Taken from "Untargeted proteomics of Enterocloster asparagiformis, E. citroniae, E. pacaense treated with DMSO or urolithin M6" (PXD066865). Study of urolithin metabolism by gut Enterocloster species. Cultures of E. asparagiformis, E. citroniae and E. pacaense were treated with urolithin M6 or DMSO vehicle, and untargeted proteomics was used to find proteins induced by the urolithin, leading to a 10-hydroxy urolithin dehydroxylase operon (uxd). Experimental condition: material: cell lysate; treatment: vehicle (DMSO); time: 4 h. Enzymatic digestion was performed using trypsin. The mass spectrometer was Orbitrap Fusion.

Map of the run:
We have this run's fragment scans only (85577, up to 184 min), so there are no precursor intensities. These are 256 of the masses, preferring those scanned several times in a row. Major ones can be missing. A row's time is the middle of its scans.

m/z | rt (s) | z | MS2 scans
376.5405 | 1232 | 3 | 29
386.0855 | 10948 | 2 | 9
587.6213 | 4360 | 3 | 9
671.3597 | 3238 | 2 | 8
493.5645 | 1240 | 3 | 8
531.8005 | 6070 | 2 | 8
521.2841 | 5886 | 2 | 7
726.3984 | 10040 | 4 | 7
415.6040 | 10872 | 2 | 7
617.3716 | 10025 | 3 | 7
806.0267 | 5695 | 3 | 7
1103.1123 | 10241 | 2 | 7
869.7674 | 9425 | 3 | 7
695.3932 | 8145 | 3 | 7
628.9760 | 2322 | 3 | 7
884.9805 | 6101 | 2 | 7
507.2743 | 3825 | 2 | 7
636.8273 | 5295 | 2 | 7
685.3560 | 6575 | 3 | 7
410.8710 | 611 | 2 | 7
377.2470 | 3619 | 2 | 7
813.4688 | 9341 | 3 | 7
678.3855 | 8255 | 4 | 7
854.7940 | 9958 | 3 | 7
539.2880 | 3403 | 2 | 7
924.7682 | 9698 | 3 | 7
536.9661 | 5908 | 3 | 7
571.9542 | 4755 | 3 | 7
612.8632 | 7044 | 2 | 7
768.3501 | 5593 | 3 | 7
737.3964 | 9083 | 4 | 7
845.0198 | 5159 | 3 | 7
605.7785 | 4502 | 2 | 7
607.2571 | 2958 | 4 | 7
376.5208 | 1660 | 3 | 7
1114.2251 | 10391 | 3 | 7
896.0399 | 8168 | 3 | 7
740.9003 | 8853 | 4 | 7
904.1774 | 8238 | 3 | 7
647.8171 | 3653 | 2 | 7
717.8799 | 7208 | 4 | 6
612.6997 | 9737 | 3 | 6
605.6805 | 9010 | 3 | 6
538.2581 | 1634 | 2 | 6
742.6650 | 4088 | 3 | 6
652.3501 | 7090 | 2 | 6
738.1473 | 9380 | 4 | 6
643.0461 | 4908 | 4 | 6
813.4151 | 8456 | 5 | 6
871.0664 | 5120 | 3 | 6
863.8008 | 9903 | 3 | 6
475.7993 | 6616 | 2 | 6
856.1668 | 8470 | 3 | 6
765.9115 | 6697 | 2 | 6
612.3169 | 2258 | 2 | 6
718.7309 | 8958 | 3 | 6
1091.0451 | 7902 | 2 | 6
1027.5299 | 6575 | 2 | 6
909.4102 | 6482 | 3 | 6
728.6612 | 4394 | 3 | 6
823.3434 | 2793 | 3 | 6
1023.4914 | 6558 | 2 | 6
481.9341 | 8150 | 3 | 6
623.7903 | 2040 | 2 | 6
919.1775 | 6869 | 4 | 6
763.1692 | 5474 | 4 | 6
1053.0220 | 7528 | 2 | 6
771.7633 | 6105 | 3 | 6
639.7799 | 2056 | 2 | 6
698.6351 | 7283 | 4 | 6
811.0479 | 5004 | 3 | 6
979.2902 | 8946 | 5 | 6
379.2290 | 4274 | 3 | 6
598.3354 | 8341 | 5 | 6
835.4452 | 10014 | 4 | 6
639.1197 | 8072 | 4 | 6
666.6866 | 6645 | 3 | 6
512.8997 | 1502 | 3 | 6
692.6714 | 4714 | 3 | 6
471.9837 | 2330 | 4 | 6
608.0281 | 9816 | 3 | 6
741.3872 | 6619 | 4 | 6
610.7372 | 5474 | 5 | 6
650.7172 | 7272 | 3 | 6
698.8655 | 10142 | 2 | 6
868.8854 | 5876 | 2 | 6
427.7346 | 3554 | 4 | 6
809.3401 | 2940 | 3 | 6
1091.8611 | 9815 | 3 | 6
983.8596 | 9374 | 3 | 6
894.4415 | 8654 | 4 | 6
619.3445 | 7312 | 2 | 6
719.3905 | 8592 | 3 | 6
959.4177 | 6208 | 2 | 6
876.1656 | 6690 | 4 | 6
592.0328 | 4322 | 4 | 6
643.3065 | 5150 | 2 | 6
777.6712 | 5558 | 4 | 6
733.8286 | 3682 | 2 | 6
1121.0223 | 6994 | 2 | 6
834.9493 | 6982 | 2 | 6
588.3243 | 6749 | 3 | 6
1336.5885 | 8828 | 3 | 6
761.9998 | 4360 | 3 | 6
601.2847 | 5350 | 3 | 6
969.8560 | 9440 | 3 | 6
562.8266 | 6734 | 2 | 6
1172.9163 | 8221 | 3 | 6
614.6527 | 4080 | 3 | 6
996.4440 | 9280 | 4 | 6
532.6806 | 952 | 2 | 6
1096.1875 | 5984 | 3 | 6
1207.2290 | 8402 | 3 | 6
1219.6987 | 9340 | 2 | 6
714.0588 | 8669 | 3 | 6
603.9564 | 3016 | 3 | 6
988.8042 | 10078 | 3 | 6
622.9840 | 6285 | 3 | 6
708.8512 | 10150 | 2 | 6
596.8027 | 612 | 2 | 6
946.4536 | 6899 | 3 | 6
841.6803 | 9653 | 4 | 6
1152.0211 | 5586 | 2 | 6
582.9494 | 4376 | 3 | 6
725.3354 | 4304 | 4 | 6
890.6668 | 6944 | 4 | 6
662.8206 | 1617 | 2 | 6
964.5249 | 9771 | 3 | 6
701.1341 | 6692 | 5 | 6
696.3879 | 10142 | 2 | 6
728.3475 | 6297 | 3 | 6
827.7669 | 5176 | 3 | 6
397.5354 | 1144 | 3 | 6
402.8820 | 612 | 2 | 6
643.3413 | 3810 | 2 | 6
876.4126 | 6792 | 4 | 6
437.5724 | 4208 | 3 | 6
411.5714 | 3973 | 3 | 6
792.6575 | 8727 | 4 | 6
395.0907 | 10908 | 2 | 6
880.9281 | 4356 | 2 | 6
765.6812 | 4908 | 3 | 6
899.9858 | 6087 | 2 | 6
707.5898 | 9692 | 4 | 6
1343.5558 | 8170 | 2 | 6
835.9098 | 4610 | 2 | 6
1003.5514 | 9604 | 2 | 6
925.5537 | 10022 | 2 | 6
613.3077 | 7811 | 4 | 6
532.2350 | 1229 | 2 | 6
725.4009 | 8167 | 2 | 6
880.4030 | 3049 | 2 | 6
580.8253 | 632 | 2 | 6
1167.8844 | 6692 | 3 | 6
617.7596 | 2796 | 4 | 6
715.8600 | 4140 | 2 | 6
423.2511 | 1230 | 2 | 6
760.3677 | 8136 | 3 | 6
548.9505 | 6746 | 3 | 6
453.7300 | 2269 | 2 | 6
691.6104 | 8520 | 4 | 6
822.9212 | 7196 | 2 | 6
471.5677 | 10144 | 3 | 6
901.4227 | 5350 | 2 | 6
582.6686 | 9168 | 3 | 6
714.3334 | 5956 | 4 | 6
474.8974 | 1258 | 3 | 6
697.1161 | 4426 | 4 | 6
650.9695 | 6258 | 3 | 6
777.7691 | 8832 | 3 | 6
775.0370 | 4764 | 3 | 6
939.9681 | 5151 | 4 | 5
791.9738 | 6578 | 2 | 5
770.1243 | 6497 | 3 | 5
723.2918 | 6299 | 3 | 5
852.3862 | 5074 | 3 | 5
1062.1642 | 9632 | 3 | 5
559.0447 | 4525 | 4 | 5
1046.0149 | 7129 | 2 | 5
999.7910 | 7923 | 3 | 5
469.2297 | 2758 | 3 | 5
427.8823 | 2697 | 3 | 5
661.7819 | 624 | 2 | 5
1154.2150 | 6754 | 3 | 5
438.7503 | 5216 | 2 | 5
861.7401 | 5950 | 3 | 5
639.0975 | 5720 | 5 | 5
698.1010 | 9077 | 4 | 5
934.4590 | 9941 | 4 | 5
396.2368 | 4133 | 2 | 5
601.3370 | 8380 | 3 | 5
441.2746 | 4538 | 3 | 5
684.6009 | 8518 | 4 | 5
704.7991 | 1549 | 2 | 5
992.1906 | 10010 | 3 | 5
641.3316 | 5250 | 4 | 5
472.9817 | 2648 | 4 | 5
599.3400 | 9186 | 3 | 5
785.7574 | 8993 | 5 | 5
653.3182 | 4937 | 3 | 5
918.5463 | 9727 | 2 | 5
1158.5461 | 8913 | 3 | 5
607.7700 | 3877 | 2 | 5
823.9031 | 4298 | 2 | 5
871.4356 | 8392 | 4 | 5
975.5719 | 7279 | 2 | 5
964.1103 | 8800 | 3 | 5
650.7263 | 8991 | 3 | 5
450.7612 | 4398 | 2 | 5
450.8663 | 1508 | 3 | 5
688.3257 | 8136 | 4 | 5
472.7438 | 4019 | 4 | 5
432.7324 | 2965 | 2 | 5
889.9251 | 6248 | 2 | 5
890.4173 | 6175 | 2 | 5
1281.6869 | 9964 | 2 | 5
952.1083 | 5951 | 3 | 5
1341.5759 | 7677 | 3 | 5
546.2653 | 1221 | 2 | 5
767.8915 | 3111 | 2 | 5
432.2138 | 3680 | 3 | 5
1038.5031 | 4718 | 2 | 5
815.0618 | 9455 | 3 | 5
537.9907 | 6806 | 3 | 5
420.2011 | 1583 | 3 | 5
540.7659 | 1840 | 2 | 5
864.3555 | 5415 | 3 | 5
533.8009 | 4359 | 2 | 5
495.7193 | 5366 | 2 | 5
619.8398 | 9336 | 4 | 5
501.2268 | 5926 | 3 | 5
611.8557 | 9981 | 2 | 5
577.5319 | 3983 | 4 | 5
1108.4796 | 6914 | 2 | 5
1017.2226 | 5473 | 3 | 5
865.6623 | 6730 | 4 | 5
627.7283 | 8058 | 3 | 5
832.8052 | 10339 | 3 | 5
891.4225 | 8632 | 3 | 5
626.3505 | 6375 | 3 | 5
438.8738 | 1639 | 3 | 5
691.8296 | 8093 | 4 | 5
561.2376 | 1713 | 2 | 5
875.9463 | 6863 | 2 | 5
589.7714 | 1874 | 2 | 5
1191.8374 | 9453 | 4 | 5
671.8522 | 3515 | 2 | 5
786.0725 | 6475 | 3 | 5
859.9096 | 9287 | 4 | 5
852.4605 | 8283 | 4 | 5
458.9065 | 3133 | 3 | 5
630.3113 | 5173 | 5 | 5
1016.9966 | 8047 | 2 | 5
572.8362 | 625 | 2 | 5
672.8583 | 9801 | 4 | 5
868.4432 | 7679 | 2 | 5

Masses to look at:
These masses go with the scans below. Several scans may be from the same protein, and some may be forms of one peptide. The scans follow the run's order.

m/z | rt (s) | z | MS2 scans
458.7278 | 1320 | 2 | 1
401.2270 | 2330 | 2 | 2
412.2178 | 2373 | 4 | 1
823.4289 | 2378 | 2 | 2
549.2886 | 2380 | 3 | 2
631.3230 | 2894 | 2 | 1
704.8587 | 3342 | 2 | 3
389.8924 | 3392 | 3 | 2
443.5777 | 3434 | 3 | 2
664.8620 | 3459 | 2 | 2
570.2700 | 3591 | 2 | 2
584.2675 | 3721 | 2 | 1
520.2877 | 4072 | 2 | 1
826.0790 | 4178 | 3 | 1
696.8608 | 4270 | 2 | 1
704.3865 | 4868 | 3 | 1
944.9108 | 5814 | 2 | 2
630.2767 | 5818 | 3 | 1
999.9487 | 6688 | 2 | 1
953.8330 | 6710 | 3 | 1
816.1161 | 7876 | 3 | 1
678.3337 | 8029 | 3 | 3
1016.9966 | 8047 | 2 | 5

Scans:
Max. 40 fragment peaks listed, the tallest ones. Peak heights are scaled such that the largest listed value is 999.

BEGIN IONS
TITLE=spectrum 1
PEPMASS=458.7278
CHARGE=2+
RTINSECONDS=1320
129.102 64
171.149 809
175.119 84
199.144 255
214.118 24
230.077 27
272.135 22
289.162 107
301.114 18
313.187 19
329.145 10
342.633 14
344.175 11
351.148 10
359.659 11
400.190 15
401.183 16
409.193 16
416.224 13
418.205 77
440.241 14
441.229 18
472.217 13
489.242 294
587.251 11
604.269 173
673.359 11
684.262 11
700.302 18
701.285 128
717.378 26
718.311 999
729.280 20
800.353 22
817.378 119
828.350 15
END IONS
Best hit: VVNDAENR
Probability correct: 99%
Protein: Elongation factor G (ABID13_001107, A0A3E2VL23, Enterocloster citroniae)
Explained peaks: 175.119 is y1, 289.162 is y2, 418.205 is y3, 489.242 is y4, 604.269 is y5, 718.311 is y6, 359.659 is y6^2+, 817.378 is y7, 409.193 is y7^2+, 199.144 is b2, 313.187 is b3, 272.135 is y2-NH3, 400.190 is y3-H2O, 472.217 is y4-NH3, 700.302 is y6-H2O, 701.285 is y6-NH3, 351.148 is y6-NH3^2+, 800.353 is y7-NH3, 171.149 is a2, 214.118 is internal VN, 230.077 is internal ND, 301.114 is internal NDA, 329.145 is internal VND

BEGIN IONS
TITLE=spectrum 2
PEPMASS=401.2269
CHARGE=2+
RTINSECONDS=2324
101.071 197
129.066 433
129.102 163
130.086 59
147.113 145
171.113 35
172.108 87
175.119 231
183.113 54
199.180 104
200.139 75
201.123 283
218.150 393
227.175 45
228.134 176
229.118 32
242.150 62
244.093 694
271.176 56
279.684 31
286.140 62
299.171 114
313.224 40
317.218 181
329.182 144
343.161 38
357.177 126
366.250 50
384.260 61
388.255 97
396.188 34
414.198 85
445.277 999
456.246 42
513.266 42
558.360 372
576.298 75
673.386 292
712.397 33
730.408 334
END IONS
Best hit: AGDIGAVAK
Probability correct: 99%
Protein: Elongation factor G (ABID13_001107, A0A3E2VL23, Enterocloster citroniae)
Explained peaks: 147.113 is y1, 218.150 is y2, 317.218 is y3, 388.255 is y4, 445.277 is y5, 558.360 is y6, 279.684 is y6^2+, 673.386 is y7, 730.408 is y8, 129.066 is b2, 244.093 is b3, 357.177 is b4, 414.198 is b5, 129.102 is y1-H2O, 130.086 is y1-NH3, 200.139 is y2-H2O, 201.123 is y2-NH3, 712.397 is y8-H2O, 396.188 is b5-H2O, 101.071 is a2, 329.182 is a4, 171.113 is internal IG, 228.134 is internal GAV, 229.118 is internal DI, 242.150 is internal IGA, 286.140 is internal GDI, 299.171 is internal GAVA, 343.161 is internal GDIG

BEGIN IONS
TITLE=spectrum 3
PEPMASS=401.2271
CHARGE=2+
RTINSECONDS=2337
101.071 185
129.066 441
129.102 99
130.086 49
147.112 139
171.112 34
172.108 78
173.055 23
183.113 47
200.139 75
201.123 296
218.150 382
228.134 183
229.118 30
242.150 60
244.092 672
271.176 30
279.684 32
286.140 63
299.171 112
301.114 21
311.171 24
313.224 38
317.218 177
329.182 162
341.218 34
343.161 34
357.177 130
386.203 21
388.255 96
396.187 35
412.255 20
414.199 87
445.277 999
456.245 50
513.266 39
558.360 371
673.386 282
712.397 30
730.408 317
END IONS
The same precursor as scan 2 and at about the same time. Shared peaks include that scan's y2, y3, y4, y5, y6, y6^2+, y7 and y8.
Best hit: AGDIGAVAK
Probability correct: 99%
Protein: Elongation factor G (ABID13_001107, A0A3E2VL23, Enterocloster citroniae)
Explained peaks: 147.112 is y1, 218.150 is y2, 317.218 is y3, 388.255 is y4, 445.277 is y5, 558.360 is y6, 279.684 is y6^2+, 673.386 is y7, 730.408 is y8, 129.066 is b2, 244.092 is b3, 357.177 is b4, 414.199 is b5, 129.102 is y1-H2O, 130.086 is y1-NH3, 200.139 is y2-H2O, 201.123 is y2-NH3, 712.397 is y8-H2O, 396.187 is b5-H2O, 101.071 is a2, 329.182 is a4, 386.203 is a5, 171.112 is internal IG, 173.055 is internal GD, 228.134 is internal GAV, 229.118 is internal DI, 242.150 is internal IGA, 286.140 is internal GDI, 299.171 is internal GAVA, 341.218 is internal IGAV, 343.161 is internal GDIG

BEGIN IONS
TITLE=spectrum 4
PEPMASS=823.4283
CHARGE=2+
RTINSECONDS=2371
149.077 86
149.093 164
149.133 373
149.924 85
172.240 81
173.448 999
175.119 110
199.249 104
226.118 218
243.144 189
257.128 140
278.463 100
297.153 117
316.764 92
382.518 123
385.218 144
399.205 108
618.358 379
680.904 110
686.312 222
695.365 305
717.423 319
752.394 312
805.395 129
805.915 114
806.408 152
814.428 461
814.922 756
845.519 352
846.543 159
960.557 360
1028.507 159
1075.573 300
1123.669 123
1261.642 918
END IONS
Best hit: AANKGEDDKVSTALAR
Probability correct: 99%
Protein: Elongation factor G (ABID13_001107, A0A3E2VL23, Enterocloster citroniae)
Explained peaks: 175.119 is y1, 618.358 is y6, 717.423 is y7, 845.519 is y8, 960.557 is y9, 1075.573 is y10, 1261.642 is y12, 695.365 is y13^2+, 752.394 is y14^2+, 257.128 is b3, 385.218 is b4, 686.312 is b7, 1028.507 is b10, 814.428 is prec-H2O^2+, 814.922 is prec-NH3^2+, 243.144 is internal NK

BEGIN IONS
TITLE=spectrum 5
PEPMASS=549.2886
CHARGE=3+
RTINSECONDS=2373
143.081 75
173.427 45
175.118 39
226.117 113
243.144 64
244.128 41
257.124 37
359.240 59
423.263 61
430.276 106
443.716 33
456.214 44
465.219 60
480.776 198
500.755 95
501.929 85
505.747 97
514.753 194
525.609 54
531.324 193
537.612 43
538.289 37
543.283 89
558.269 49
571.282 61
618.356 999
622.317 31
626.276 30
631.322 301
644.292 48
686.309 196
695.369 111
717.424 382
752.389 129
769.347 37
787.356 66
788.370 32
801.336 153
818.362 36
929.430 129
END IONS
Same neutral mass as scan 4, at another charge and at about the same time. Shared peaks include that scan's b3, b7, y1, y6, y7, y13^2+ and y14^2+.
Best hit: AANKGEDDKVSTALAR
Probability correct: 99%
Protein: Elongation factor G (ABID13_001107, A0A3E2VL23, Enterocloster citroniae)
Explained peaks: 175.118 is y1, 359.240 is y3, 430.276 is y4, 531.324 is y5, 618.356 is y6, 717.424 is y7, 423.263 is y8^2+, 480.776 is y9^2+, 538.289 is y10^2+, 631.322 is y12^2+, 695.369 is y13^2+, 752.389 is y14^2+, 501.929 is y14^3+, 525.609 is y15^3+, 143.081 is b2, 257.124 is b3, 571.282 is b6, 686.309 is b7, 801.336 is b8, 929.430 is b9, 465.219 is b9^2+, 514.753 is b10^2+, 558.269 is b11^2+, 622.317 is y12-H2O^2+, 456.214 is b9-H2O^2+, 505.747 is b10-H2O^2+, 543.283 is prec-H2O^3+, 243.144 is internal NK, 244.128 is internal DK

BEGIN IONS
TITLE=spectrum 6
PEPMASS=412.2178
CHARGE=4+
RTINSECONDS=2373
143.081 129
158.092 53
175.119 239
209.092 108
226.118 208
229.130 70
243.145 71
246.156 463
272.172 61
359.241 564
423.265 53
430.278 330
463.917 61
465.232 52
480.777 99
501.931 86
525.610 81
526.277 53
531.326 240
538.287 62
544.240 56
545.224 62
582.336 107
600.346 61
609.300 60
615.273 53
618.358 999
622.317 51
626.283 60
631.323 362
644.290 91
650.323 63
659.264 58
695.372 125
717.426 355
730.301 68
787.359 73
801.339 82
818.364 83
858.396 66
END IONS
The same neutral mass as scan 4, in a different charge state and at about the same time. Recurring here: that scan's y1, y6, y7 and y13^2+.
Best hit: AANKGEDDKVSTALAR
Probability correct: 99%
Protein: Elongation factor G (ABID13_001107, A0A3E2VL23, Enterocloster citroniae)
Explained peaks: 175.119 is y1, 246.156 is y2, 359.241 is y3, 430.278 is y4, 531.326 is y5, 618.358 is y6, 717.426 is y7, 423.265 is y8^2+, 480.777 is y9^2+, 538.287 is y10^2+, 631.323 is y12^2+, 695.372 is y13^2+, 463.917 is y13^3+, 501.931 is y14^3+, 525.610 is y15^3+, 143.081 is b2, 801.339 is b8, 158.092 is y1-NH3, 600.346 is y6-H2O, 622.317 is y12-H2O^2+, 229.130 is a3, 243.145 is internal NK

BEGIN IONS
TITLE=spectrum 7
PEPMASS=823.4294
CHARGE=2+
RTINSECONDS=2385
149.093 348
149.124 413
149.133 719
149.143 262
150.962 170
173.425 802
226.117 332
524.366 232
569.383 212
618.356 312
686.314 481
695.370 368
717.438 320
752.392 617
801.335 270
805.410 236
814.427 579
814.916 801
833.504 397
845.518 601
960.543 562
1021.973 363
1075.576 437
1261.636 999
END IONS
Same neutral mass as scan 5, in a different charge state and at about the same time. The peaks in common include that scan's b7, b8, y6, y13^2+ and y14^2+.
Best hit: AANKGEDDKVSTALAR
Probability correct: 99%
Protein: Elongation factor G (ABID13_001107, A0A3E2VL23, Enterocloster citroniae)
Explained peaks: 618.356 is y6, 845.518 is y8, 960.543 is y9, 1075.576 is y10, 1261.636 is y12, 695.370 is y13^2+, 752.392 is y14^2+, 686.314 is b7, 801.335 is b8, 814.427 is prec-H2O^2+, 814.916 is prec-NH3^2+

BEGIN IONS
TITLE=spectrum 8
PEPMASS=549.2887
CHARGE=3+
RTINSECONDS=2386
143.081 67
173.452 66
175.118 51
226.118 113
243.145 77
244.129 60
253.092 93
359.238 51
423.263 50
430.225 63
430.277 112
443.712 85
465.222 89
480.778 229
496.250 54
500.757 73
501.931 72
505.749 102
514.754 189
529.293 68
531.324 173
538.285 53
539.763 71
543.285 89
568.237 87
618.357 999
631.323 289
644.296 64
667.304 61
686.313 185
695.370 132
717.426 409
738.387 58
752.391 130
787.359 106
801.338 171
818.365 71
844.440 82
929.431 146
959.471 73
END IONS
The same neutral mass as scan 7, in a different charge state and at about the same time. The peaks in common include that scan's b7, b8, y6, y13^2+ and y14^2+.
Best hit: AANKGEDDKVSTALAR
Probability correct: 99%
Protein: Elongation factor G (ABID13_001107, A0A3E2VL23, Enterocloster citroniae)
Explained peaks: 175.118 is y1, 359.238 is y3, 430.277 is y4, 531.324 is y5, 618.357 is y6, 717.426 is y7, 423.263 is y8^2+, 480.778 is y9^2+, 631.323 is y12^2+, 695.370 is y13^2+, 752.391 is y14^2+, 501.931 is y14^3+, 143.081 is b2, 686.313 is b7, 801.338 is b8, 929.431 is b9, 465.222 is b9^2+, 514.754 is b10^2+, 505.749 is b10-H2O^2+, 543.285 is prec-H2O^3+, 243.145 is internal NK, 244.129 is internal DK

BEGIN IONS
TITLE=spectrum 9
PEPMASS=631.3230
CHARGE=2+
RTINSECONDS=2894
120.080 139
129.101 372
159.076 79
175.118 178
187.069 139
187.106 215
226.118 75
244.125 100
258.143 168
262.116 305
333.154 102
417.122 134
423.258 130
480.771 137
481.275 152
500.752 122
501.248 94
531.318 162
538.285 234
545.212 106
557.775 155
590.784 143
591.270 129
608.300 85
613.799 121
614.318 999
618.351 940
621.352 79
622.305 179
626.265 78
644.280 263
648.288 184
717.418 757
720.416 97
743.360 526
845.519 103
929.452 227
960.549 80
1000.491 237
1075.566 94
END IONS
Relative to scan 4, this peptide measures about 384.21 Da lighter. Recurring here: scan 4's y1, y6, y7, y8, y9 and y10.
Best hit: GEDDKVSTALAR
Probability correct: 99%
Protein: Elongation factor G (ABID13_001107, A0A3E2VL23, Enterocloster citroniae)
Explained peaks: 175.118 is y1, 531.318 is y5, 618.351 is y6, 717.418 is y7, 845.519 is y8, 423.258 is y8^2+, 960.549 is y9, 480.771 is y9^2+, 1075.566 is y10, 538.285 is y10^2+, 187.069 is b2, 417.122 is b4, 545.212 is b5, 644.280 is b6, 626.265 is b6-H2O, 159.076 is a2, 622.305 is prec-H2O^2+, 187.106 is internal VS, 244.125 is internal DK, 481.275 is y9^2+ M+1

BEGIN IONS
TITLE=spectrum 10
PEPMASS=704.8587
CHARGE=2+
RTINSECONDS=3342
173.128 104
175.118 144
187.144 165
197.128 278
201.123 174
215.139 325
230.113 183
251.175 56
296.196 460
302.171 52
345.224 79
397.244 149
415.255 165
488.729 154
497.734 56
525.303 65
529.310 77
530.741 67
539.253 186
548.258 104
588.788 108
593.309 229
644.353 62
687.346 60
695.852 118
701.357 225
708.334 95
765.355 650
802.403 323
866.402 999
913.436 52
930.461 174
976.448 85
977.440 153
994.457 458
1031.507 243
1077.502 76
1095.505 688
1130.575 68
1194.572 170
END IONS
Best hit: LTVTQTGDTM[+15.9949]AVR
Probability correct: 99%
Protein: Elongation factor G (ABID13_001107, A0A3E2VL23, Enterocloster citroniae)
Explained peaks: 175.118 is y1, 345.224 is y3, 593.309 is y5, 708.334 is y6, 765.355 is y7, 866.402 is y8, 994.457 is y9, 497.734 is y9^2+, 1095.505 is y10, 548.258 is y10^2+, 1194.572 is y11, 215.139 is b2, 415.255 is b4, 529.310 is y5-CH4SO, 701.357 is y7-CH4SO, 802.403 is y8-CH4SO, 930.461 is y9-CH4SO, 976.448 is y9-H2O, 977.440 is y9-NH3, 488.729 is y9-H2O^2+, 1031.507 is y10-CH4SO, 1077.502 is y10-H2O, 539.253 is y10-H2O^2+, 1130.575 is y11-CH4SO, 588.788 is y11-H2O^2+, 197.128 is b2-H2O, 296.196 is b3-H2O, 397.244 is b4-H2O, 525.303 is b5-H2O, 187.144 is a2, 695.852 is prec-H2O^2+, 173.128 is internal TV-CO, 201.123 is internal TV, 230.113 is internal TQ, 302.171 is internal TVT

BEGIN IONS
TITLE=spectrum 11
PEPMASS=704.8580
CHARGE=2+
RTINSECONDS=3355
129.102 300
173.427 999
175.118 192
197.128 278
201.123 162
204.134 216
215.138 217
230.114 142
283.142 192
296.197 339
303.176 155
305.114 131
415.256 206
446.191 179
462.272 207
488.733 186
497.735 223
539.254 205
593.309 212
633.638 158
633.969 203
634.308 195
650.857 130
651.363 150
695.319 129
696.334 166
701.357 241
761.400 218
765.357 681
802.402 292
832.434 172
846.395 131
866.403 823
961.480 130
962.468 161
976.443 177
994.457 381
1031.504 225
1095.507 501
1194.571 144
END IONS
Same precursor as scan 10 and at about the same time. Recurring here: that scan's y1, y5, y7, y8, y9, y9^2+, y10 and y11.
Best hit: LTVTQTGDTM[+15.9949]AVR
Probability correct: 99%
Protein: Elongation factor G (ABID13_001107, A0A3E2VL23, Enterocloster citroniae)
Explained peaks: 175.118 is y1, 593.309 is y5, 765.357 is y7, 866.403 is y8, 994.457 is y9, 497.735 is y9^2+, 1095.507 is y10, 1194.571 is y11, 215.138 is b2, 415.256 is b4, 701.357 is y7-CH4SO, 802.402 is y8-CH4SO, 976.443 is y9-H2O, 488.733 is y9-H2O^2+, 1031.504 is y10-CH4SO, 539.254 is y10-H2O^2+, 197.128 is b2-H2O, 296.197 is b3-H2O, 696.334 is prec-NH3^2+, 201.123 is internal TV, 230.114 is internal TQ

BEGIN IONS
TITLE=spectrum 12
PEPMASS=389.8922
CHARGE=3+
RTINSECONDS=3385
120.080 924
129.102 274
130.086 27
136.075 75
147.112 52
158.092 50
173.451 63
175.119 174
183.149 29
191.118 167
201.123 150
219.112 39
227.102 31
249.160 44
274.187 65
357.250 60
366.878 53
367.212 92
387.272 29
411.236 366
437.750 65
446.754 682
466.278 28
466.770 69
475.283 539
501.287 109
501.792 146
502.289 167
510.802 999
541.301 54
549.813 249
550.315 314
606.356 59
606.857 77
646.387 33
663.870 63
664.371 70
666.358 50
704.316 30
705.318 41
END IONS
Best hit: FAFRETLRK
Probability correct: 35%
Competing matches: FAFRETIRK (prob. 35%)
Mass alone cannot separate the I and L versions.
Protein: Elongation factor G (ABID13_001107, A0A3E2VL23, Enterocloster citroniae), if the peptide is right
Explained peaks, assuming the first: 147.112 is y1, 646.387 is y5, 475.283 is y7^2+, 510.802 is y8^2+, 219.112 is b2, 129.102 is y1-H2O, 130.086 is y1-NH3, 466.278 is y7-H2O^2+, 466.770 is y7-NH3^2+, 501.792 is y8-H2O^2+, 502.289 is y8-NH3^2+, 191.118 is a2, 120.080 is Imm-F

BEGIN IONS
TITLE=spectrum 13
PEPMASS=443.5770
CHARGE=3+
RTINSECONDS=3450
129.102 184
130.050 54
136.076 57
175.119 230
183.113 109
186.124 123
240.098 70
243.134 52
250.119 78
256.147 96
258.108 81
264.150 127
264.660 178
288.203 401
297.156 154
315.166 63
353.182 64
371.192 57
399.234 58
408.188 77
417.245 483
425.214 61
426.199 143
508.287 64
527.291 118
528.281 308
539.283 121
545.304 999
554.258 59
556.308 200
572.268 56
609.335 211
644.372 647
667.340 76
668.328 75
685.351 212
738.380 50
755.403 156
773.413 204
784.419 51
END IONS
Best hit: GKEQIEVQELR
Probability correct: 99%
Protein: Elongation factor G (ABID13_001107, A0A3E2VL23, Enterocloster citroniae)
Explained peaks: 175.119 is y1, 288.203 is y2, 417.245 is y3, 545.304 is y4, 644.372 is y5, 773.413 is y6, 186.124 is b2, 315.166 is b3, 556.308 is b5, 685.351 is b6, 784.419 is b7, 399.234 is y3-H2O, 527.291 is y4-H2O, 528.281 is y4-NH3, 264.150 is y4-H2O^2+, 755.403 is y6-H2O, 297.156 is b3-H2O, 425.214 is b4-H2O, 426.199 is b4-NH3, 539.283 is b5-NH3, 667.340 is b6-H2O, 668.328 is b6-NH3, 240.098 is internal EQ-H2O, 243.134 is internal IE, 258.108 is internal EQ, 353.182 is internal EQI-H2O, 371.192 is internal EQI

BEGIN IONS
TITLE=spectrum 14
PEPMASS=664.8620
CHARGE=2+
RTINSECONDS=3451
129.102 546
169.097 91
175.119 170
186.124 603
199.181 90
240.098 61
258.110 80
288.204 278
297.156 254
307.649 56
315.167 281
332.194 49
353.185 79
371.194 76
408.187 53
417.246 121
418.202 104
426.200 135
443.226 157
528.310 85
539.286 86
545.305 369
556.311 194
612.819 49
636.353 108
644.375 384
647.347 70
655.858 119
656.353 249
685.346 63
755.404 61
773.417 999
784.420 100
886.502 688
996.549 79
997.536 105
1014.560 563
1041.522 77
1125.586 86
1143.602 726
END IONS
The same neutral mass as scan 13, at another charge and at about the same time. Shared peaks include scan 13's b6, b7, y1, y2, y3, y4, y5 and y6.
Best hit: GKEQIEVQELR
Probability correct: 99%
Protein: Elongation factor G (ABID13_001107, A0A3E2VL23, Enterocloster citroniae)
Explained peaks: 175.119 is y1, 288.204 is y2, 417.246 is y3, 545.305 is y4, 644.375 is y5, 773.417 is y6, 886.502 is y7, 1014.560 is y8, 1143.602 is y9, 636.353 is y10^2+, 186.124 is b2, 315.167 is b3, 443.226 is b4, 556.311 is b5, 685.346 is b6, 784.420 is b7, 1041.522 is b9, 755.404 is y6-H2O, 996.549 is y8-H2O, 997.536 is y8-NH3, 1125.586 is y9-H2O, 169.097 is b2-NH3, 297.156 is b3-H2O, 426.200 is b4-NH3, 539.286 is b5-NH3, 655.858 is prec-H2O^2+, 656.353 is prec-NH3^2+, 240.098 is internal EQ-H2O, 258.110 is internal EQ, 353.185 is internal EQI-H2O, 371.194 is internal EQI

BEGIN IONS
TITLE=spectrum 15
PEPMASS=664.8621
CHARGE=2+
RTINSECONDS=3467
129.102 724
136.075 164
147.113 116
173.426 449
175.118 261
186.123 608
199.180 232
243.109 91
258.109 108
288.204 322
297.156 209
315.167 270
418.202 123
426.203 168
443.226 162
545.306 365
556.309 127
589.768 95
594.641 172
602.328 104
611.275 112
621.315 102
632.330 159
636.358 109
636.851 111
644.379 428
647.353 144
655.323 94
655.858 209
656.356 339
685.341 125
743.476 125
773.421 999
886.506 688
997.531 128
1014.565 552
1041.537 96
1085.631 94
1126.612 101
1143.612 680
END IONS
The same precursor as scan 14 and at about the same time. Shared peaks include scan 14's y2, y4, y5, y6, y7, y8, y9 and y10^2+.
Best hit: GKEQIEVQELR
Probability correct: 99%
Protein: Elongation factor G (ABID13_001107, A0A3E2VL23, Enterocloster citroniae)
Explained peaks: 175.118 is y1, 288.204 is y2, 545.306 is y4, 644.379 is y5, 773.421 is y6, 886.506 is y7, 1014.565 is y8, 1143.612 is y9, 636.358 is y10^2+, 186.123 is b2, 315.167 is b3, 443.226 is b4, 556.309 is b5, 685.341 is b6, 1041.537 is b9, 997.531 is y8-NH3, 297.156 is b3-H2O, 426.203 is b4-NH3, 655.858 is prec-H2O^2+, 656.356 is prec-NH3^2+, 258.109 is internal EQ

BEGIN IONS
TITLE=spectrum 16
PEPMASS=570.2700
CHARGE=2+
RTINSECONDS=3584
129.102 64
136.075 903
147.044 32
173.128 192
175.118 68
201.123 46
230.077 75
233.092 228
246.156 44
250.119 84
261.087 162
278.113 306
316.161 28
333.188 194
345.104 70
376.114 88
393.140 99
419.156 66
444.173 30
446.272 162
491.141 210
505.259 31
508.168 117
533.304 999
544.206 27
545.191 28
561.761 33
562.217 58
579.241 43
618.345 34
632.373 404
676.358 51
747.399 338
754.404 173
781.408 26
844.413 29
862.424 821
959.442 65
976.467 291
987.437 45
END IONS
Best hit: YNDDVSLSAR
Probability correct: 99%
Protein: Elongation factor G (ABID13_001107, A0A3E2VL23, Enterocloster citroniae)
Explained peaks: 175.118 is y1, 246.156 is y2, 333.188 is y3, 446.272 is y4, 533.304 is y5, 632.373 is y6, 747.399 is y7, 862.424 is y8, 976.467 is y9, 278.113 is b2, 393.140 is b3, 508.168 is b4, 316.161 is y3-NH3, 844.413 is y8-H2O, 959.442 is y9-NH3, 261.087 is b2-NH3, 376.114 is b3-NH3, 491.141 is b4-NH3, 250.119 is a2, 561.761 is prec-NH3^2+, 173.128 is internal SL-CO, 201.123 is internal SL, 230.077 is internal ND, 345.104 is internal NDD, 444.173 is internal NDDV, 136.075 is Imm-Y

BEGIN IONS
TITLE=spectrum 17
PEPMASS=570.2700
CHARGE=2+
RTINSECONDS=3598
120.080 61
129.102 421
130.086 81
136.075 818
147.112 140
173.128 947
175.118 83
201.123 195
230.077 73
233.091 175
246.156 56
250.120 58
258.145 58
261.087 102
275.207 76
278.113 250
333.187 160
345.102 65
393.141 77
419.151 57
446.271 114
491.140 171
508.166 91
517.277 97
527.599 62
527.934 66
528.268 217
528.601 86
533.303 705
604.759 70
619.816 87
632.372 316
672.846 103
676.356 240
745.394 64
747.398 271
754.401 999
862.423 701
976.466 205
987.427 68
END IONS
The same precursor as scan 16 and at about the same time. Shared peaks include that scan's y2, y3, y4, y5, y6, y7, y8 and y9.
Best hit: YNDDVSLSAR
Probability correct: 99%
Protein: Elongation factor G (ABID13_001107, A0A3E2VL23, Enterocloster citroniae)
Explained peaks: 175.118 is y1, 246.156 is y2, 333.187 is y3, 446.271 is y4, 533.303 is y5, 632.372 is y6, 747.398 is y7, 862.423 is y8, 976.466 is y9, 278.113 is b2, 393.141 is b3, 508.166 is b4, 261.087 is b2-NH3, 491.140 is b4-NH3, 250.120 is a2, 173.128 is internal SL-CO, 201.123 is internal SL, 230.077 is internal ND, 345.102 is internal NDD, 136.075 is Imm-Y

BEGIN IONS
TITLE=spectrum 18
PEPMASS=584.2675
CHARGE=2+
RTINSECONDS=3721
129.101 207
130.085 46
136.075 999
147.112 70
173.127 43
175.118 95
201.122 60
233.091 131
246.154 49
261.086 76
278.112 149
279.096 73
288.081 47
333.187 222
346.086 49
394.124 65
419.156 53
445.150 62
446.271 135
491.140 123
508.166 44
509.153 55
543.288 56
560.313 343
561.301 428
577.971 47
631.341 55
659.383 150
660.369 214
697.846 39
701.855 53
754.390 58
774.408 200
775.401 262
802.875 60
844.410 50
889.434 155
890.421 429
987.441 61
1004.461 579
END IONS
Relative to scan 16, the neutral mass is about 28.00 Da heavier. The peaks in common include scan 16's b2, b4, y1, y2, y3 and y4. Shifted by that mass: that scan's y5 to 561.301, y6 to 660.369, y7 to 775.401, y8 to 890.421, y9 to 1004.461.
Best hit: YNDDVS[+27.9949]LSAR
Probability correct: 90%
Protein: Elongation factor G (ABID13_001107, A0A3E2VL23, Enterocloster citroniae)
Explained peaks: 175.118 is y1, 246.154 is y2, 333.187 is y3, 446.271 is y4, 561.301 is y5, 660.369 is y6, 775.401 is y7, 890.421 is y8, 1004.461 is y9, 278.112 is b2, 508.166 is b4, 543.288 is y5-H2O, 987.441 is y9-NH3, 261.086 is b2-NH3, 491.140 is b4-NH3, 173.127 is internal LS-CO, 201.122 is internal LS, 136.075 is Imm-Y

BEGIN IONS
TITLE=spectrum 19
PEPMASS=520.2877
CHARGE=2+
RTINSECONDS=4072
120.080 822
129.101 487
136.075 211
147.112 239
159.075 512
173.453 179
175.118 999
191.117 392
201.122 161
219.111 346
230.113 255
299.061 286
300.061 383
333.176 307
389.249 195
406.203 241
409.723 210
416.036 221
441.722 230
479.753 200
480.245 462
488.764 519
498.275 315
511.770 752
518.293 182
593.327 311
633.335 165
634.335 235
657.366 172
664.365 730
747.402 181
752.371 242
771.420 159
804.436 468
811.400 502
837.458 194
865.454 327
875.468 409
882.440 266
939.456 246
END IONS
Best hit: FAFRETLR
Probability correct: 50%
Competing matches: FAFRETIR (prob. 50%)
Mass alone cannot separate the I and L versions.
Protein: Elongation factor G (ABID13_001107, A0A3E2VL23, Enterocloster citroniae)
Explained peaks, assuming the first: 175.118 is y1, 389.249 is y3, 518.293 is y4, 219.111 is b2, 752.371 is b6, 865.454 is b7, 657.366 is y5-NH3, 804.436 is y6-NH3, 875.468 is y7-NH3, 191.117 is a2, 837.458 is a7, 511.770 is prec-NH3^2+, 120.080 is Imm-F

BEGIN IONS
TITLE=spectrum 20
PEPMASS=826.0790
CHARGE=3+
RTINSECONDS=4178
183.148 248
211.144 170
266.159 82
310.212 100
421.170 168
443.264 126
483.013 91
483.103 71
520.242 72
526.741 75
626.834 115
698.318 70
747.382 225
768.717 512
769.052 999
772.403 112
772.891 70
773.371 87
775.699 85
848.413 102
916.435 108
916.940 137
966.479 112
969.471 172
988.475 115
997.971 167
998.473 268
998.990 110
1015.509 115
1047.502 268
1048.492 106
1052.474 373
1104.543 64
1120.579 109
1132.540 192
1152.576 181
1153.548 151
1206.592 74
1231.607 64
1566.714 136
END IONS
Best hit: TAPIVYHKPQTSTPYTYM[+15.9949]AYK
Probability correct: 90%
Protein: Elongation factor G (ABID13_001107, A0A3E2VL23, Enterocloster citroniae)
Explained peaks: 1052.474 is y8, 526.741 is y8^2+, 1566.714 is y13, 916.435 is y15^2+, 997.971 is y16^2+, 1047.502 is y17^2+, 1152.576 is y19^2+, 768.717 is y19^3+, 988.475 is y8-CH4SO, 1015.509 is y17-CH4SO^2+, 1120.579 is y19-CH4SO^2+, 966.479 is b17-NH3^2+, 310.212 is internal PIV, 769.052 is y19^3+ M+1, 916.940 is y15^2+ M+1, 998.473 is y16^2+ M+1

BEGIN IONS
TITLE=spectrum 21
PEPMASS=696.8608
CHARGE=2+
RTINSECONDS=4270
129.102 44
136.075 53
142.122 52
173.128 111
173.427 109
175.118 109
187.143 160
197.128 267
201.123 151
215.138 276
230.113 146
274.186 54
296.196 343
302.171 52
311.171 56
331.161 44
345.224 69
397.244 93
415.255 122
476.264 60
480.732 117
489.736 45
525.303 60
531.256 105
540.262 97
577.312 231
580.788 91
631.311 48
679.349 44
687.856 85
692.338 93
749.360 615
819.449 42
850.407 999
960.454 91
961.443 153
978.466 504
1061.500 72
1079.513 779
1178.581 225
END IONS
Relative to scan 11, the neutral mass is about 15.99 Da lighter. The peaks in common include scan 11's b2, b4 and y1. Moved by the same mass, divided by the ion's charge: that scan's y5 to 577.312, y7 to 749.360, y8 to 850.407, y9 to 978.466, y9^2+ to 489.736.
Best hit: LTVTQTGDTMAVR
Probability correct: 99%
Protein: Elongation factor G (ABID13_001107, A0A3E2VL23, Enterocloster citroniae)
Explained peaks: 175.118 is y1, 274.186 is y2, 345.224 is y3, 476.264 is y4, 577.312 is y5, 692.338 is y6, 749.360 is y7, 850.407 is y8, 978.466 is y9, 489.736 is y9^2+, 1079.513 is y10, 540.262 is y10^2+, 1178.581 is y11, 215.138 is b2, 415.255 is b4, 960.454 is y9-H2O, 961.443 is y9-NH3, 480.732 is y9-H2O^2+, 1061.500 is y10-H2O, 531.256 is y10-H2O^2+, 580.788 is y11-H2O^2+, 631.311 is y12-H2O^2+, 197.128 is b2-H2O, 296.196 is b3-H2O, 397.244 is b4-H2O, 525.303 is b5-H2O, 187.143 is a2, 687.856 is prec-H2O^2+, 173.128 is internal TV-CO, 201.123 is internal TV, 230.113 is internal TQ, 302.171 is internal TVT, 331.161 is internal TQT

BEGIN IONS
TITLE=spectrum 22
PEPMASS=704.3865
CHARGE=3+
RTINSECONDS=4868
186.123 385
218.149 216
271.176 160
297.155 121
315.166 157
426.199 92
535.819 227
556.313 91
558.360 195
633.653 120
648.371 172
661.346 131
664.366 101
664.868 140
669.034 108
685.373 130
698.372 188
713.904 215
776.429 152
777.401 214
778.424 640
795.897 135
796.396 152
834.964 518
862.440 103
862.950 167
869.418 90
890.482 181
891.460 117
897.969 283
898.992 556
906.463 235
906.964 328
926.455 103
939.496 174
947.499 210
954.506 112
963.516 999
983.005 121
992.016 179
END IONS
Relative to scan 15, this peptide measures about 782.43 Da heavier. Shared peaks include that scan's b2, b3 and b5.
Best hit: GKEQIEVQELRAGDIGAVAK
Probability correct: 99%
Protein: Elongation factor G (ABID13_001107, A0A3E2VL23, Enterocloster citroniae)
Explained peaks: 218.149 is y2, 558.360 is y6, 535.819 is y11^2+, 664.366 is y13^2+, 713.904 is y14^2+, 778.424 is y15^2+, 834.964 is y16^2+, 898.992 is y17^2+, 963.516 is y18^2+, 685.373 is y19^3+, 186.123 is b2, 315.166 is b3, 556.313 is b5, 777.401 is b14^2+, 862.440 is b16^2+, 897.969 is b17^2+, 947.499 is b18^2+, 890.482 is y17-NH3^2+, 954.506 is y18-H2O^2+, 297.155 is b3-H2O, 426.199 is b4-NH3, 698.372 is prec-H2O^3+, 664.868 is y13^2+ M+1

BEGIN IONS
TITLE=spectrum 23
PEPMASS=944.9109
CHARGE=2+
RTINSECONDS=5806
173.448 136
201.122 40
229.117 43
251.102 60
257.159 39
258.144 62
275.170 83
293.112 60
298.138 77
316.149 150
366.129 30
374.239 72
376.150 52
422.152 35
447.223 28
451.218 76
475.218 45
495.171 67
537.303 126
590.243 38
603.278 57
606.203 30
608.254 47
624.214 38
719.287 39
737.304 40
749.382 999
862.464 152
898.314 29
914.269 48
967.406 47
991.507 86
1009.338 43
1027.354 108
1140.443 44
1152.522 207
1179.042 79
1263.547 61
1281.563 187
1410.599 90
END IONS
Best hit: LSDYEEC[+58.0055]EIPDYVQK
Probability correct: 90%
Protein: Elongation factor G (ABID13_001107, A0A3E2VL23, Enterocloster citroniae)
Explained peaks: 275.170 is y2, 374.239 is y3, 537.303 is y4, 749.382 is y6, 862.464 is y7, 991.507 is y8, 1152.522 is y9, 1281.563 is y10, 1410.599 is y11, 201.122 is b2, 316.149 is b3, 608.254 is b5, 737.304 is b6, 898.314 is b7, 1027.354 is b8, 1140.443 is b9, 257.159 is y2-H2O, 258.144 is y2-NH3, 1263.547 is y10-H2O, 298.138 is b3-H2O, 590.243 is b5-H2O, 719.287 is b6-H2O, 1009.338 is b8-H2O, 293.112 is internal YE, 366.129 is internal SDY, 376.150 is internal PDY, 422.152 is internal YEE, 475.218 is internal PDYV, 495.171 is internal SDYE, 603.278 is internal PDYVQ

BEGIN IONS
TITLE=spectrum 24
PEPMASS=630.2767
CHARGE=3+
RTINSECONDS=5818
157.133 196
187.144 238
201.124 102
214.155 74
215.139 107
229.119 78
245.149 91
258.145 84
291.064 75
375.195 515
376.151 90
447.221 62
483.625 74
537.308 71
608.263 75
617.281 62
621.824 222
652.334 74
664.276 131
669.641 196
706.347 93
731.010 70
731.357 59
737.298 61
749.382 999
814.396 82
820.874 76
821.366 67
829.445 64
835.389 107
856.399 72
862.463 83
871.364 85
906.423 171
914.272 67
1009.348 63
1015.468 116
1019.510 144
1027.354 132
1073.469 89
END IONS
The same neutral mass as scan 23, in a different charge state and at about the same time. Recurring here: that scan's b2, b5, b6, b8, y4, y6 and y7.
Best hit: LSDYEEC[+58.0055]EIPDYVQK
Probability correct: 90%
Protein: Elongation factor G (ABID13_001107, A0A3E2VL23, Enterocloster citroniae)
Explained peaks: 537.308 is y4, 652.334 is y5, 749.382 is y6, 375.195 is y6^2+, 862.463 is y7, 201.124 is b2, 608.263 is b5, 737.298 is b6, 1027.354 is b8, 258.145 is y2-NH3, 1009.348 is b8-H2O, 291.064 is internal EC[+58.0055], 376.151 is internal PDY

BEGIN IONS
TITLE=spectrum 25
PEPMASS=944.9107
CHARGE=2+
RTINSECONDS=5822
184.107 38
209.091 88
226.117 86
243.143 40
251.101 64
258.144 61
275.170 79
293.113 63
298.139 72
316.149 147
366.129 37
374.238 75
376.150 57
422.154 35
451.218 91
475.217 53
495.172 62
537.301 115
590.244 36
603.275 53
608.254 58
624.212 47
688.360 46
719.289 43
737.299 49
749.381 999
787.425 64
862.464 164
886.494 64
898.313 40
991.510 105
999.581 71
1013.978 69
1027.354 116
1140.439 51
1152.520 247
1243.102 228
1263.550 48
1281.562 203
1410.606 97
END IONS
Same precursor as scan 23 and at about the same time. Shared peaks include scan 23's y3, y4, y6, y7, y8, y9, y10 and y11.
Best hit: LSDYEEC[+58.0055]EIPDYVQK
Probability correct: 90%
Protein: Elongation factor G (ABID13_001107, A0A3E2VL23, Enterocloster citroniae)
Explained peaks: 275.170 is y2, 374.238 is y3, 537.301 is y4, 749.381 is y6, 862.464 is y7, 991.510 is y8, 1152.520 is y9, 1281.562 is y10, 1410.606 is y11, 316.149 is b3, 608.254 is b5, 737.299 is b6, 898.313 is b7, 1027.354 is b8, 1140.439 is b9, 258.144 is y2-NH3, 1263.550 is y10-H2O, 298.139 is b3-H2O, 590.244 is b5-H2O, 719.289 is b6-H2O, 293.113 is internal YE, 366.129 is internal SDY, 376.150 is internal PDY, 422.154 is internal YEE, 475.217 is internal PDYV, 495.172 is internal SDYE, 603.275 is internal PDYVQ

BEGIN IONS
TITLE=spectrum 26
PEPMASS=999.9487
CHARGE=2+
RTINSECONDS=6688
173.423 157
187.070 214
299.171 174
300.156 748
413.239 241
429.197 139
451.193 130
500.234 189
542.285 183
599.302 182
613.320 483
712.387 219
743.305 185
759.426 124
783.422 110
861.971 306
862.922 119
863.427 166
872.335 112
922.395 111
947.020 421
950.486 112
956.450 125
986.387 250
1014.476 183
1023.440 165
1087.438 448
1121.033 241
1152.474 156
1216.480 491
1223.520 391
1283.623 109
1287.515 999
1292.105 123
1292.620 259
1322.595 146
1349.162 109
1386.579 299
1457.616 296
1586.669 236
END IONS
Best hit: DALIEAVAETNEEYM[+15.9949]ER
Probability correct: 99%
Protein: Elongation factor G (ABID13_001107, A0A3E2VL23, Enterocloster citroniae)
Explained peaks: 451.193 is y3, 743.305 is y5, 872.335 is y6, 986.387 is y7, 1087.438 is y8, 1216.480 is y9, 1287.515 is y10, 1386.579 is y11, 1457.616 is y12, 1586.669 is y13, 187.070 is b2, 300.156 is b3, 413.239 is b4, 542.285 is b5, 613.320 is b6, 712.387 is b7, 783.422 is b8, 922.395 is y7-CH4SO, 1023.440 is y8-CH4SO, 1152.474 is y9-CH4SO, 1223.520 is y10-CH4SO

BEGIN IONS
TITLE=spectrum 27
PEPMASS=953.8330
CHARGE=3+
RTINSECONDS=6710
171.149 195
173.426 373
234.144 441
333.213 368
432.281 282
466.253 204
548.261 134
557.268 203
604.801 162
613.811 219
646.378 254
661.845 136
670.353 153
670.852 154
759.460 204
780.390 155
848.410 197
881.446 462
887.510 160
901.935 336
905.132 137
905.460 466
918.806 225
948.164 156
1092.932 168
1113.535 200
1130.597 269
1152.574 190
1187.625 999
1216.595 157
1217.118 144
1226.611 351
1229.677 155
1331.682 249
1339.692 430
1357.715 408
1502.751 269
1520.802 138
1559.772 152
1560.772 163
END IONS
Best hit: VVNDAENRQSLLYGIGDQQLDVVVSK
Probability correct: 99%
Protein: Elongation factor G (ABID13_001107, A0A3E2VL23, Enterocloster citroniae)
Explained peaks: 234.144 is y2, 333.213 is y3, 432.281 is y4, 646.378 is y6, 759.460 is y7, 887.510 is y8, 1130.597 is y10, 1187.625 is y11, 1357.715 is y13, 1520.802 is y14, 1113.535 is b10, 557.268 is b10^2+, 1226.611 is b11, 613.811 is b11^2+, 1339.692 is b12, 670.353 is b12^2+, 1502.751 is b13, 1559.772 is b14, 780.390 is b14^2+, 670.852 is y13-NH3^2+, 548.261 is b10-H2O^2+, 604.801 is b11-H2O^2+, 661.845 is b12-NH3^2+, 171.149 is a2, 948.164 is prec-NH3^3+, 1560.772 is b14 M+1

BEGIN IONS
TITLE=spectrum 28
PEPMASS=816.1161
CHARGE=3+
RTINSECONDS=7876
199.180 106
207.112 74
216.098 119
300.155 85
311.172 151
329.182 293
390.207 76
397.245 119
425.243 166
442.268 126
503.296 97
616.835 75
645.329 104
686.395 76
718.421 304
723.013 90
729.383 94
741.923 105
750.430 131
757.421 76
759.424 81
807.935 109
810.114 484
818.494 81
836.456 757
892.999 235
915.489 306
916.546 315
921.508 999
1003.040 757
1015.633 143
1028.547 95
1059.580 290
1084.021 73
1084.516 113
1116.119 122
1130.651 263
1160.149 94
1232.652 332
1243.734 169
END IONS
Best hit: QSLLYGIGDQQLDVVVSKLQSR
Probability correct: 99%
Protein: Elongation factor G (ABID13_001107, A0A3E2VL23, Enterocloster citroniae)
Explained peaks: 390.207 is y3, 503.296 is y4, 718.421 is y6, 916.546 is y8, 1015.633 is y9, 1130.651 is y10, 1243.734 is y11, 686.395 is y12^2+, 750.430 is y13^2+, 807.935 is y14^2+, 836.456 is y15^2+, 892.999 is y16^2+, 921.508 is y17^2+, 1003.040 is y18^2+, 1059.580 is y19^2+, 1116.119 is y20^2+, 216.098 is b2, 329.182 is b3, 442.268 is b4, 741.923 is y13-NH3^2+, 311.172 is b3-H2O, 425.243 is b4-NH3, 645.329 is b6-NH3, 757.421 is b7-H2O, 810.114 is prec-H2O^3+

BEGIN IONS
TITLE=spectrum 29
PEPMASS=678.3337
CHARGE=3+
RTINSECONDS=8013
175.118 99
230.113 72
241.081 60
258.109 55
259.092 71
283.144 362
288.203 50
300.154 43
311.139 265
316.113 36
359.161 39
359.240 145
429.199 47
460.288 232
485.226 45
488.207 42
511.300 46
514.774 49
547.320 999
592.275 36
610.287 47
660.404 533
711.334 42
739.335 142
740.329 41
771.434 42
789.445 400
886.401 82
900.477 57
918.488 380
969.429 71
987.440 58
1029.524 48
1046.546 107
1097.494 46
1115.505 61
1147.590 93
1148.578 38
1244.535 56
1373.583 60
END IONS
Best hit: YFLGEEFTQEEISTALR
Probability correct: 99%
Protein: Elongation factor G (ABID13_001107, A0A3E2VL23, Enterocloster citroniae)
Explained peaks: 175.118 is y1, 288.203 is y2, 359.240 is y3, 460.288 is y4, 547.320 is y5, 660.404 is y6, 789.445 is y7, 918.488 is y8, 1046.546 is y9, 1147.590 is y10, 311.139 is b2, 610.287 is b5, 739.335 is b6, 886.401 is b7, 987.440 is b8, 1115.505 is b9, 1244.535 is b10, 1373.583 is b11, 771.434 is y7-H2O, 900.477 is y8-H2O, 1029.524 is y9-NH3, 514.774 is y9-H2O^2+, 592.275 is b5-H2O, 969.429 is b8-H2O, 1097.494 is b9-H2O, 283.144 is a2, 711.334 is a6, 230.113 is internal TQ, 241.081 is internal EE-H2O, 258.109 is internal QE, 259.092 is internal EE, 300.154 is internal LGE, 316.113 is internal GEE, 429.199 is internal LGEE

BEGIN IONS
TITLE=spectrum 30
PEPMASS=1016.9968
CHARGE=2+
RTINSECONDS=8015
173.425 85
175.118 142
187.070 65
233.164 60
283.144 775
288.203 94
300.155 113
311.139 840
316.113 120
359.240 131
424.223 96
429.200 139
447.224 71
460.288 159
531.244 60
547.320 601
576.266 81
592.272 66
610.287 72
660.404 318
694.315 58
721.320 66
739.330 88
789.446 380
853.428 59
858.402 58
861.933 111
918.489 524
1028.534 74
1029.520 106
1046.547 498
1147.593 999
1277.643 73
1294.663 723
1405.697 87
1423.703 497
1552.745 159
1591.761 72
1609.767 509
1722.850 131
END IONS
The same neutral mass as scan 29, at another charge and at about the same time. Shared peaks include that scan's y3, y4, y5, y6, y7, y8, y9 and y10.
Best hit: YFLGEEFTQEEISTALR
Probability correct: 99%
Protein: Elongation factor G (ABID13_001107, A0A3E2VL23, Enterocloster citroniae)
Explained peaks: 175.118 is y1, 288.203 is y2, 359.240 is y3, 460.288 is y4, 547.320 is y5, 660.404 is y6, 789.446 is y7, 918.489 is y8, 1046.547 is y9, 1147.593 is y10, 1294.663 is y11, 1423.703 is y12, 1552.745 is y13, 1609.767 is y14, 1722.850 is y15, 861.933 is y15^2+, 311.139 is b2, 424.223 is b3, 610.287 is b5, 739.330 is b6, 1028.534 is y9-H2O, 1029.520 is y9-NH3, 1277.643 is y11-NH3, 1405.697 is y12-H2O, 1591.761 is y14-H2O, 592.272 is b5-H2O, 721.320 is b6-H2O, 283.144 is a2, 187.070 is internal GE, 300.155 is internal LGE, 316.113 is internal GEE, 429.200 is internal LGEE, 447.224 is internal FLGE

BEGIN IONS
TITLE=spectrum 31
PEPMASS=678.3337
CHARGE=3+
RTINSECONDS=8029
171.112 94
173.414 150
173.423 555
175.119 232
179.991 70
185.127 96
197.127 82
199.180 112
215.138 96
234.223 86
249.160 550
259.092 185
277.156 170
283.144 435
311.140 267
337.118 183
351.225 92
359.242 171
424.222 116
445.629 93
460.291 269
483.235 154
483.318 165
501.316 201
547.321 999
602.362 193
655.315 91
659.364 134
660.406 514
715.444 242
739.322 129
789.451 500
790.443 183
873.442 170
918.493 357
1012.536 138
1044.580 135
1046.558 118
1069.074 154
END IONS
Same precursor as scan 29 and at about the same time. Recurring here: that scan's y1, y3, y4, y5, y6, y7, y8 and y9.
Best hit: YFLGEEFTQEEISTALR
Probability correct: 99%
Protein: Elongation factor G (ABID13_001107, A0A3E2VL23, Enterocloster citroniae)
Explained peaks: 175.119 is y1, 359.242 is y3, 460.291 is y4, 547.321 is y5, 660.406 is y6, 789.451 is y7, 918.493 is y8, 1046.558 is y9, 311.140 is b2, 424.222 is b3, 739.322 is b6, 283.144 is a2, 171.112 is internal LG, 185.127 is internal AL, 259.092 is internal EE

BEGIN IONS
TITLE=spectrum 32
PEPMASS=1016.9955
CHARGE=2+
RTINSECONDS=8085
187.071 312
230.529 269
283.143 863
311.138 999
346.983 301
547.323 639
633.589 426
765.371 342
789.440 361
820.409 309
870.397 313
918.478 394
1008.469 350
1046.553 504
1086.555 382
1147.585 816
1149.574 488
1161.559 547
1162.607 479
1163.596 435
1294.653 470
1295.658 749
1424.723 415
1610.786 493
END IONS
Same precursor as scan 30. Recurring here: scan 30's b2, y5, y7, y8, y9, y10 and y11.
Best hit: YFLGEEFTQEEISTALR
Probability correct: 90%
Protein: Elongation factor G (ABID13_001107, A0A3E2VL23, Enterocloster citroniae)
Explained peaks: 547.323 is y5, 789.440 is y7, 918.478 is y8, 1046.553 is y9, 1147.585 is y10, 1294.653 is y11, 311.138 is b2, 283.143 is a2, 1008.469 is prec-NH3^2+, 187.071 is internal GE

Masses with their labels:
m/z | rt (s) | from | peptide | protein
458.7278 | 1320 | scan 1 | VVNDAENR | Elongation factor G (A0A3E2VL23)
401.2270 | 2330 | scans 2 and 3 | AGDIGAVAK | Elongation factor G (A0A3E2VL23)
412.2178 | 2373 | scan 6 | AANKGEDDKVSTALAR | Elongation factor G (A0A3E2VL23)
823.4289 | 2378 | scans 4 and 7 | AANKGEDDKVSTALAR | Elongation factor G (A0A3E2VL23)
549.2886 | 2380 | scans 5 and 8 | AANKGEDDKVSTALAR | Elongation factor G (A0A3E2VL23)
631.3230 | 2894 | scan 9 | GEDDKVSTALAR | Elongation factor G (A0A3E2VL23)
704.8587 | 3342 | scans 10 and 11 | LTVTQTGDTM[+15.9949]AVR | Elongation factor G (A0A3E2VL23)
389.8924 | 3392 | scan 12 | FAFRETLRK (only a guess) | Elongation factor G (A0A3E2VL23), if the peptide is right
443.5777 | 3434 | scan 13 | GKEQIEVQELR | Elongation factor G (A0A3E2VL23)
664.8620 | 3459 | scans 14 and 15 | GKEQIEVQELR | Elongation factor G (A0A3E2VL23)
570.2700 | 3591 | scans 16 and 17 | YNDDVSLSAR | Elongation factor G (A0A3E2VL23)
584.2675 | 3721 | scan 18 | YNDDVS[+27.9949]LSAR | Elongation factor G (A0A3E2VL23)
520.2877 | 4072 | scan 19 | FAFRETLR (I or L uncertain) | Elongation factor G (A0A3E2VL23)
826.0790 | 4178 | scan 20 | TAPIVYHKPQTSTPYTYM[+15.9949]AYK | Elongation factor G (A0A3E2VL23)
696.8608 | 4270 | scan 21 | LTVTQTGDTMAVR | Elongation factor G (A0A3E2VL23)
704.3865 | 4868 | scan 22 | GKEQIEVQELRAGDIGAVAK | Elongation factor G (A0A3E2VL23)
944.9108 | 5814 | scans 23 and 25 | LSDYEEC[+58.0055]EIPDYVQK | Elongation factor G (A0A3E2VL23)
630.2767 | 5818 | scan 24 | LSDYEEC[+58.0055]EIPDYVQK | Elongation factor G (A0A3E2VL23)
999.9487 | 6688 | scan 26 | DALIEAVAETNEEYM[+15.9949]ER | Elongation factor G (A0A3E2VL23)
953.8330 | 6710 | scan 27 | VVNDAENRQSLLYGIGDQQLDVVVSK | Elongation factor G (A0A3E2VL23)
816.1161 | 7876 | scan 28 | QSLLYGIGDQQLDVVVSKLQSR | Elongation factor G (A0A3E2VL23)
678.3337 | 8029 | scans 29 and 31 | YFLGEEFTQEEISTALR | Elongation factor G (A0A3E2VL23)
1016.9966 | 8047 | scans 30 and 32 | YFLGEEFTQEEISTALR | Elongation factor G (A0A3E2VL23)

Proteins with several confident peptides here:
- Scans 1, 2, 3, 4, 5, 6, 7, 8, 9, 10, 11, 13, 14, 15, 16, 17, 18, 19, 20, 21, 22, 23, 24, 25, 26, 27, 28, 29, 30, 31 and 32: 15 peptides of Elongation factor G (ABID13_001107, A0A3E2VL23, Enterocloster citroniae). These scans cover residues 192-206, 213-246, 302-311, 359-428, 438-467 and 479-486 of its 698 residues. Scan 12 may belong here too.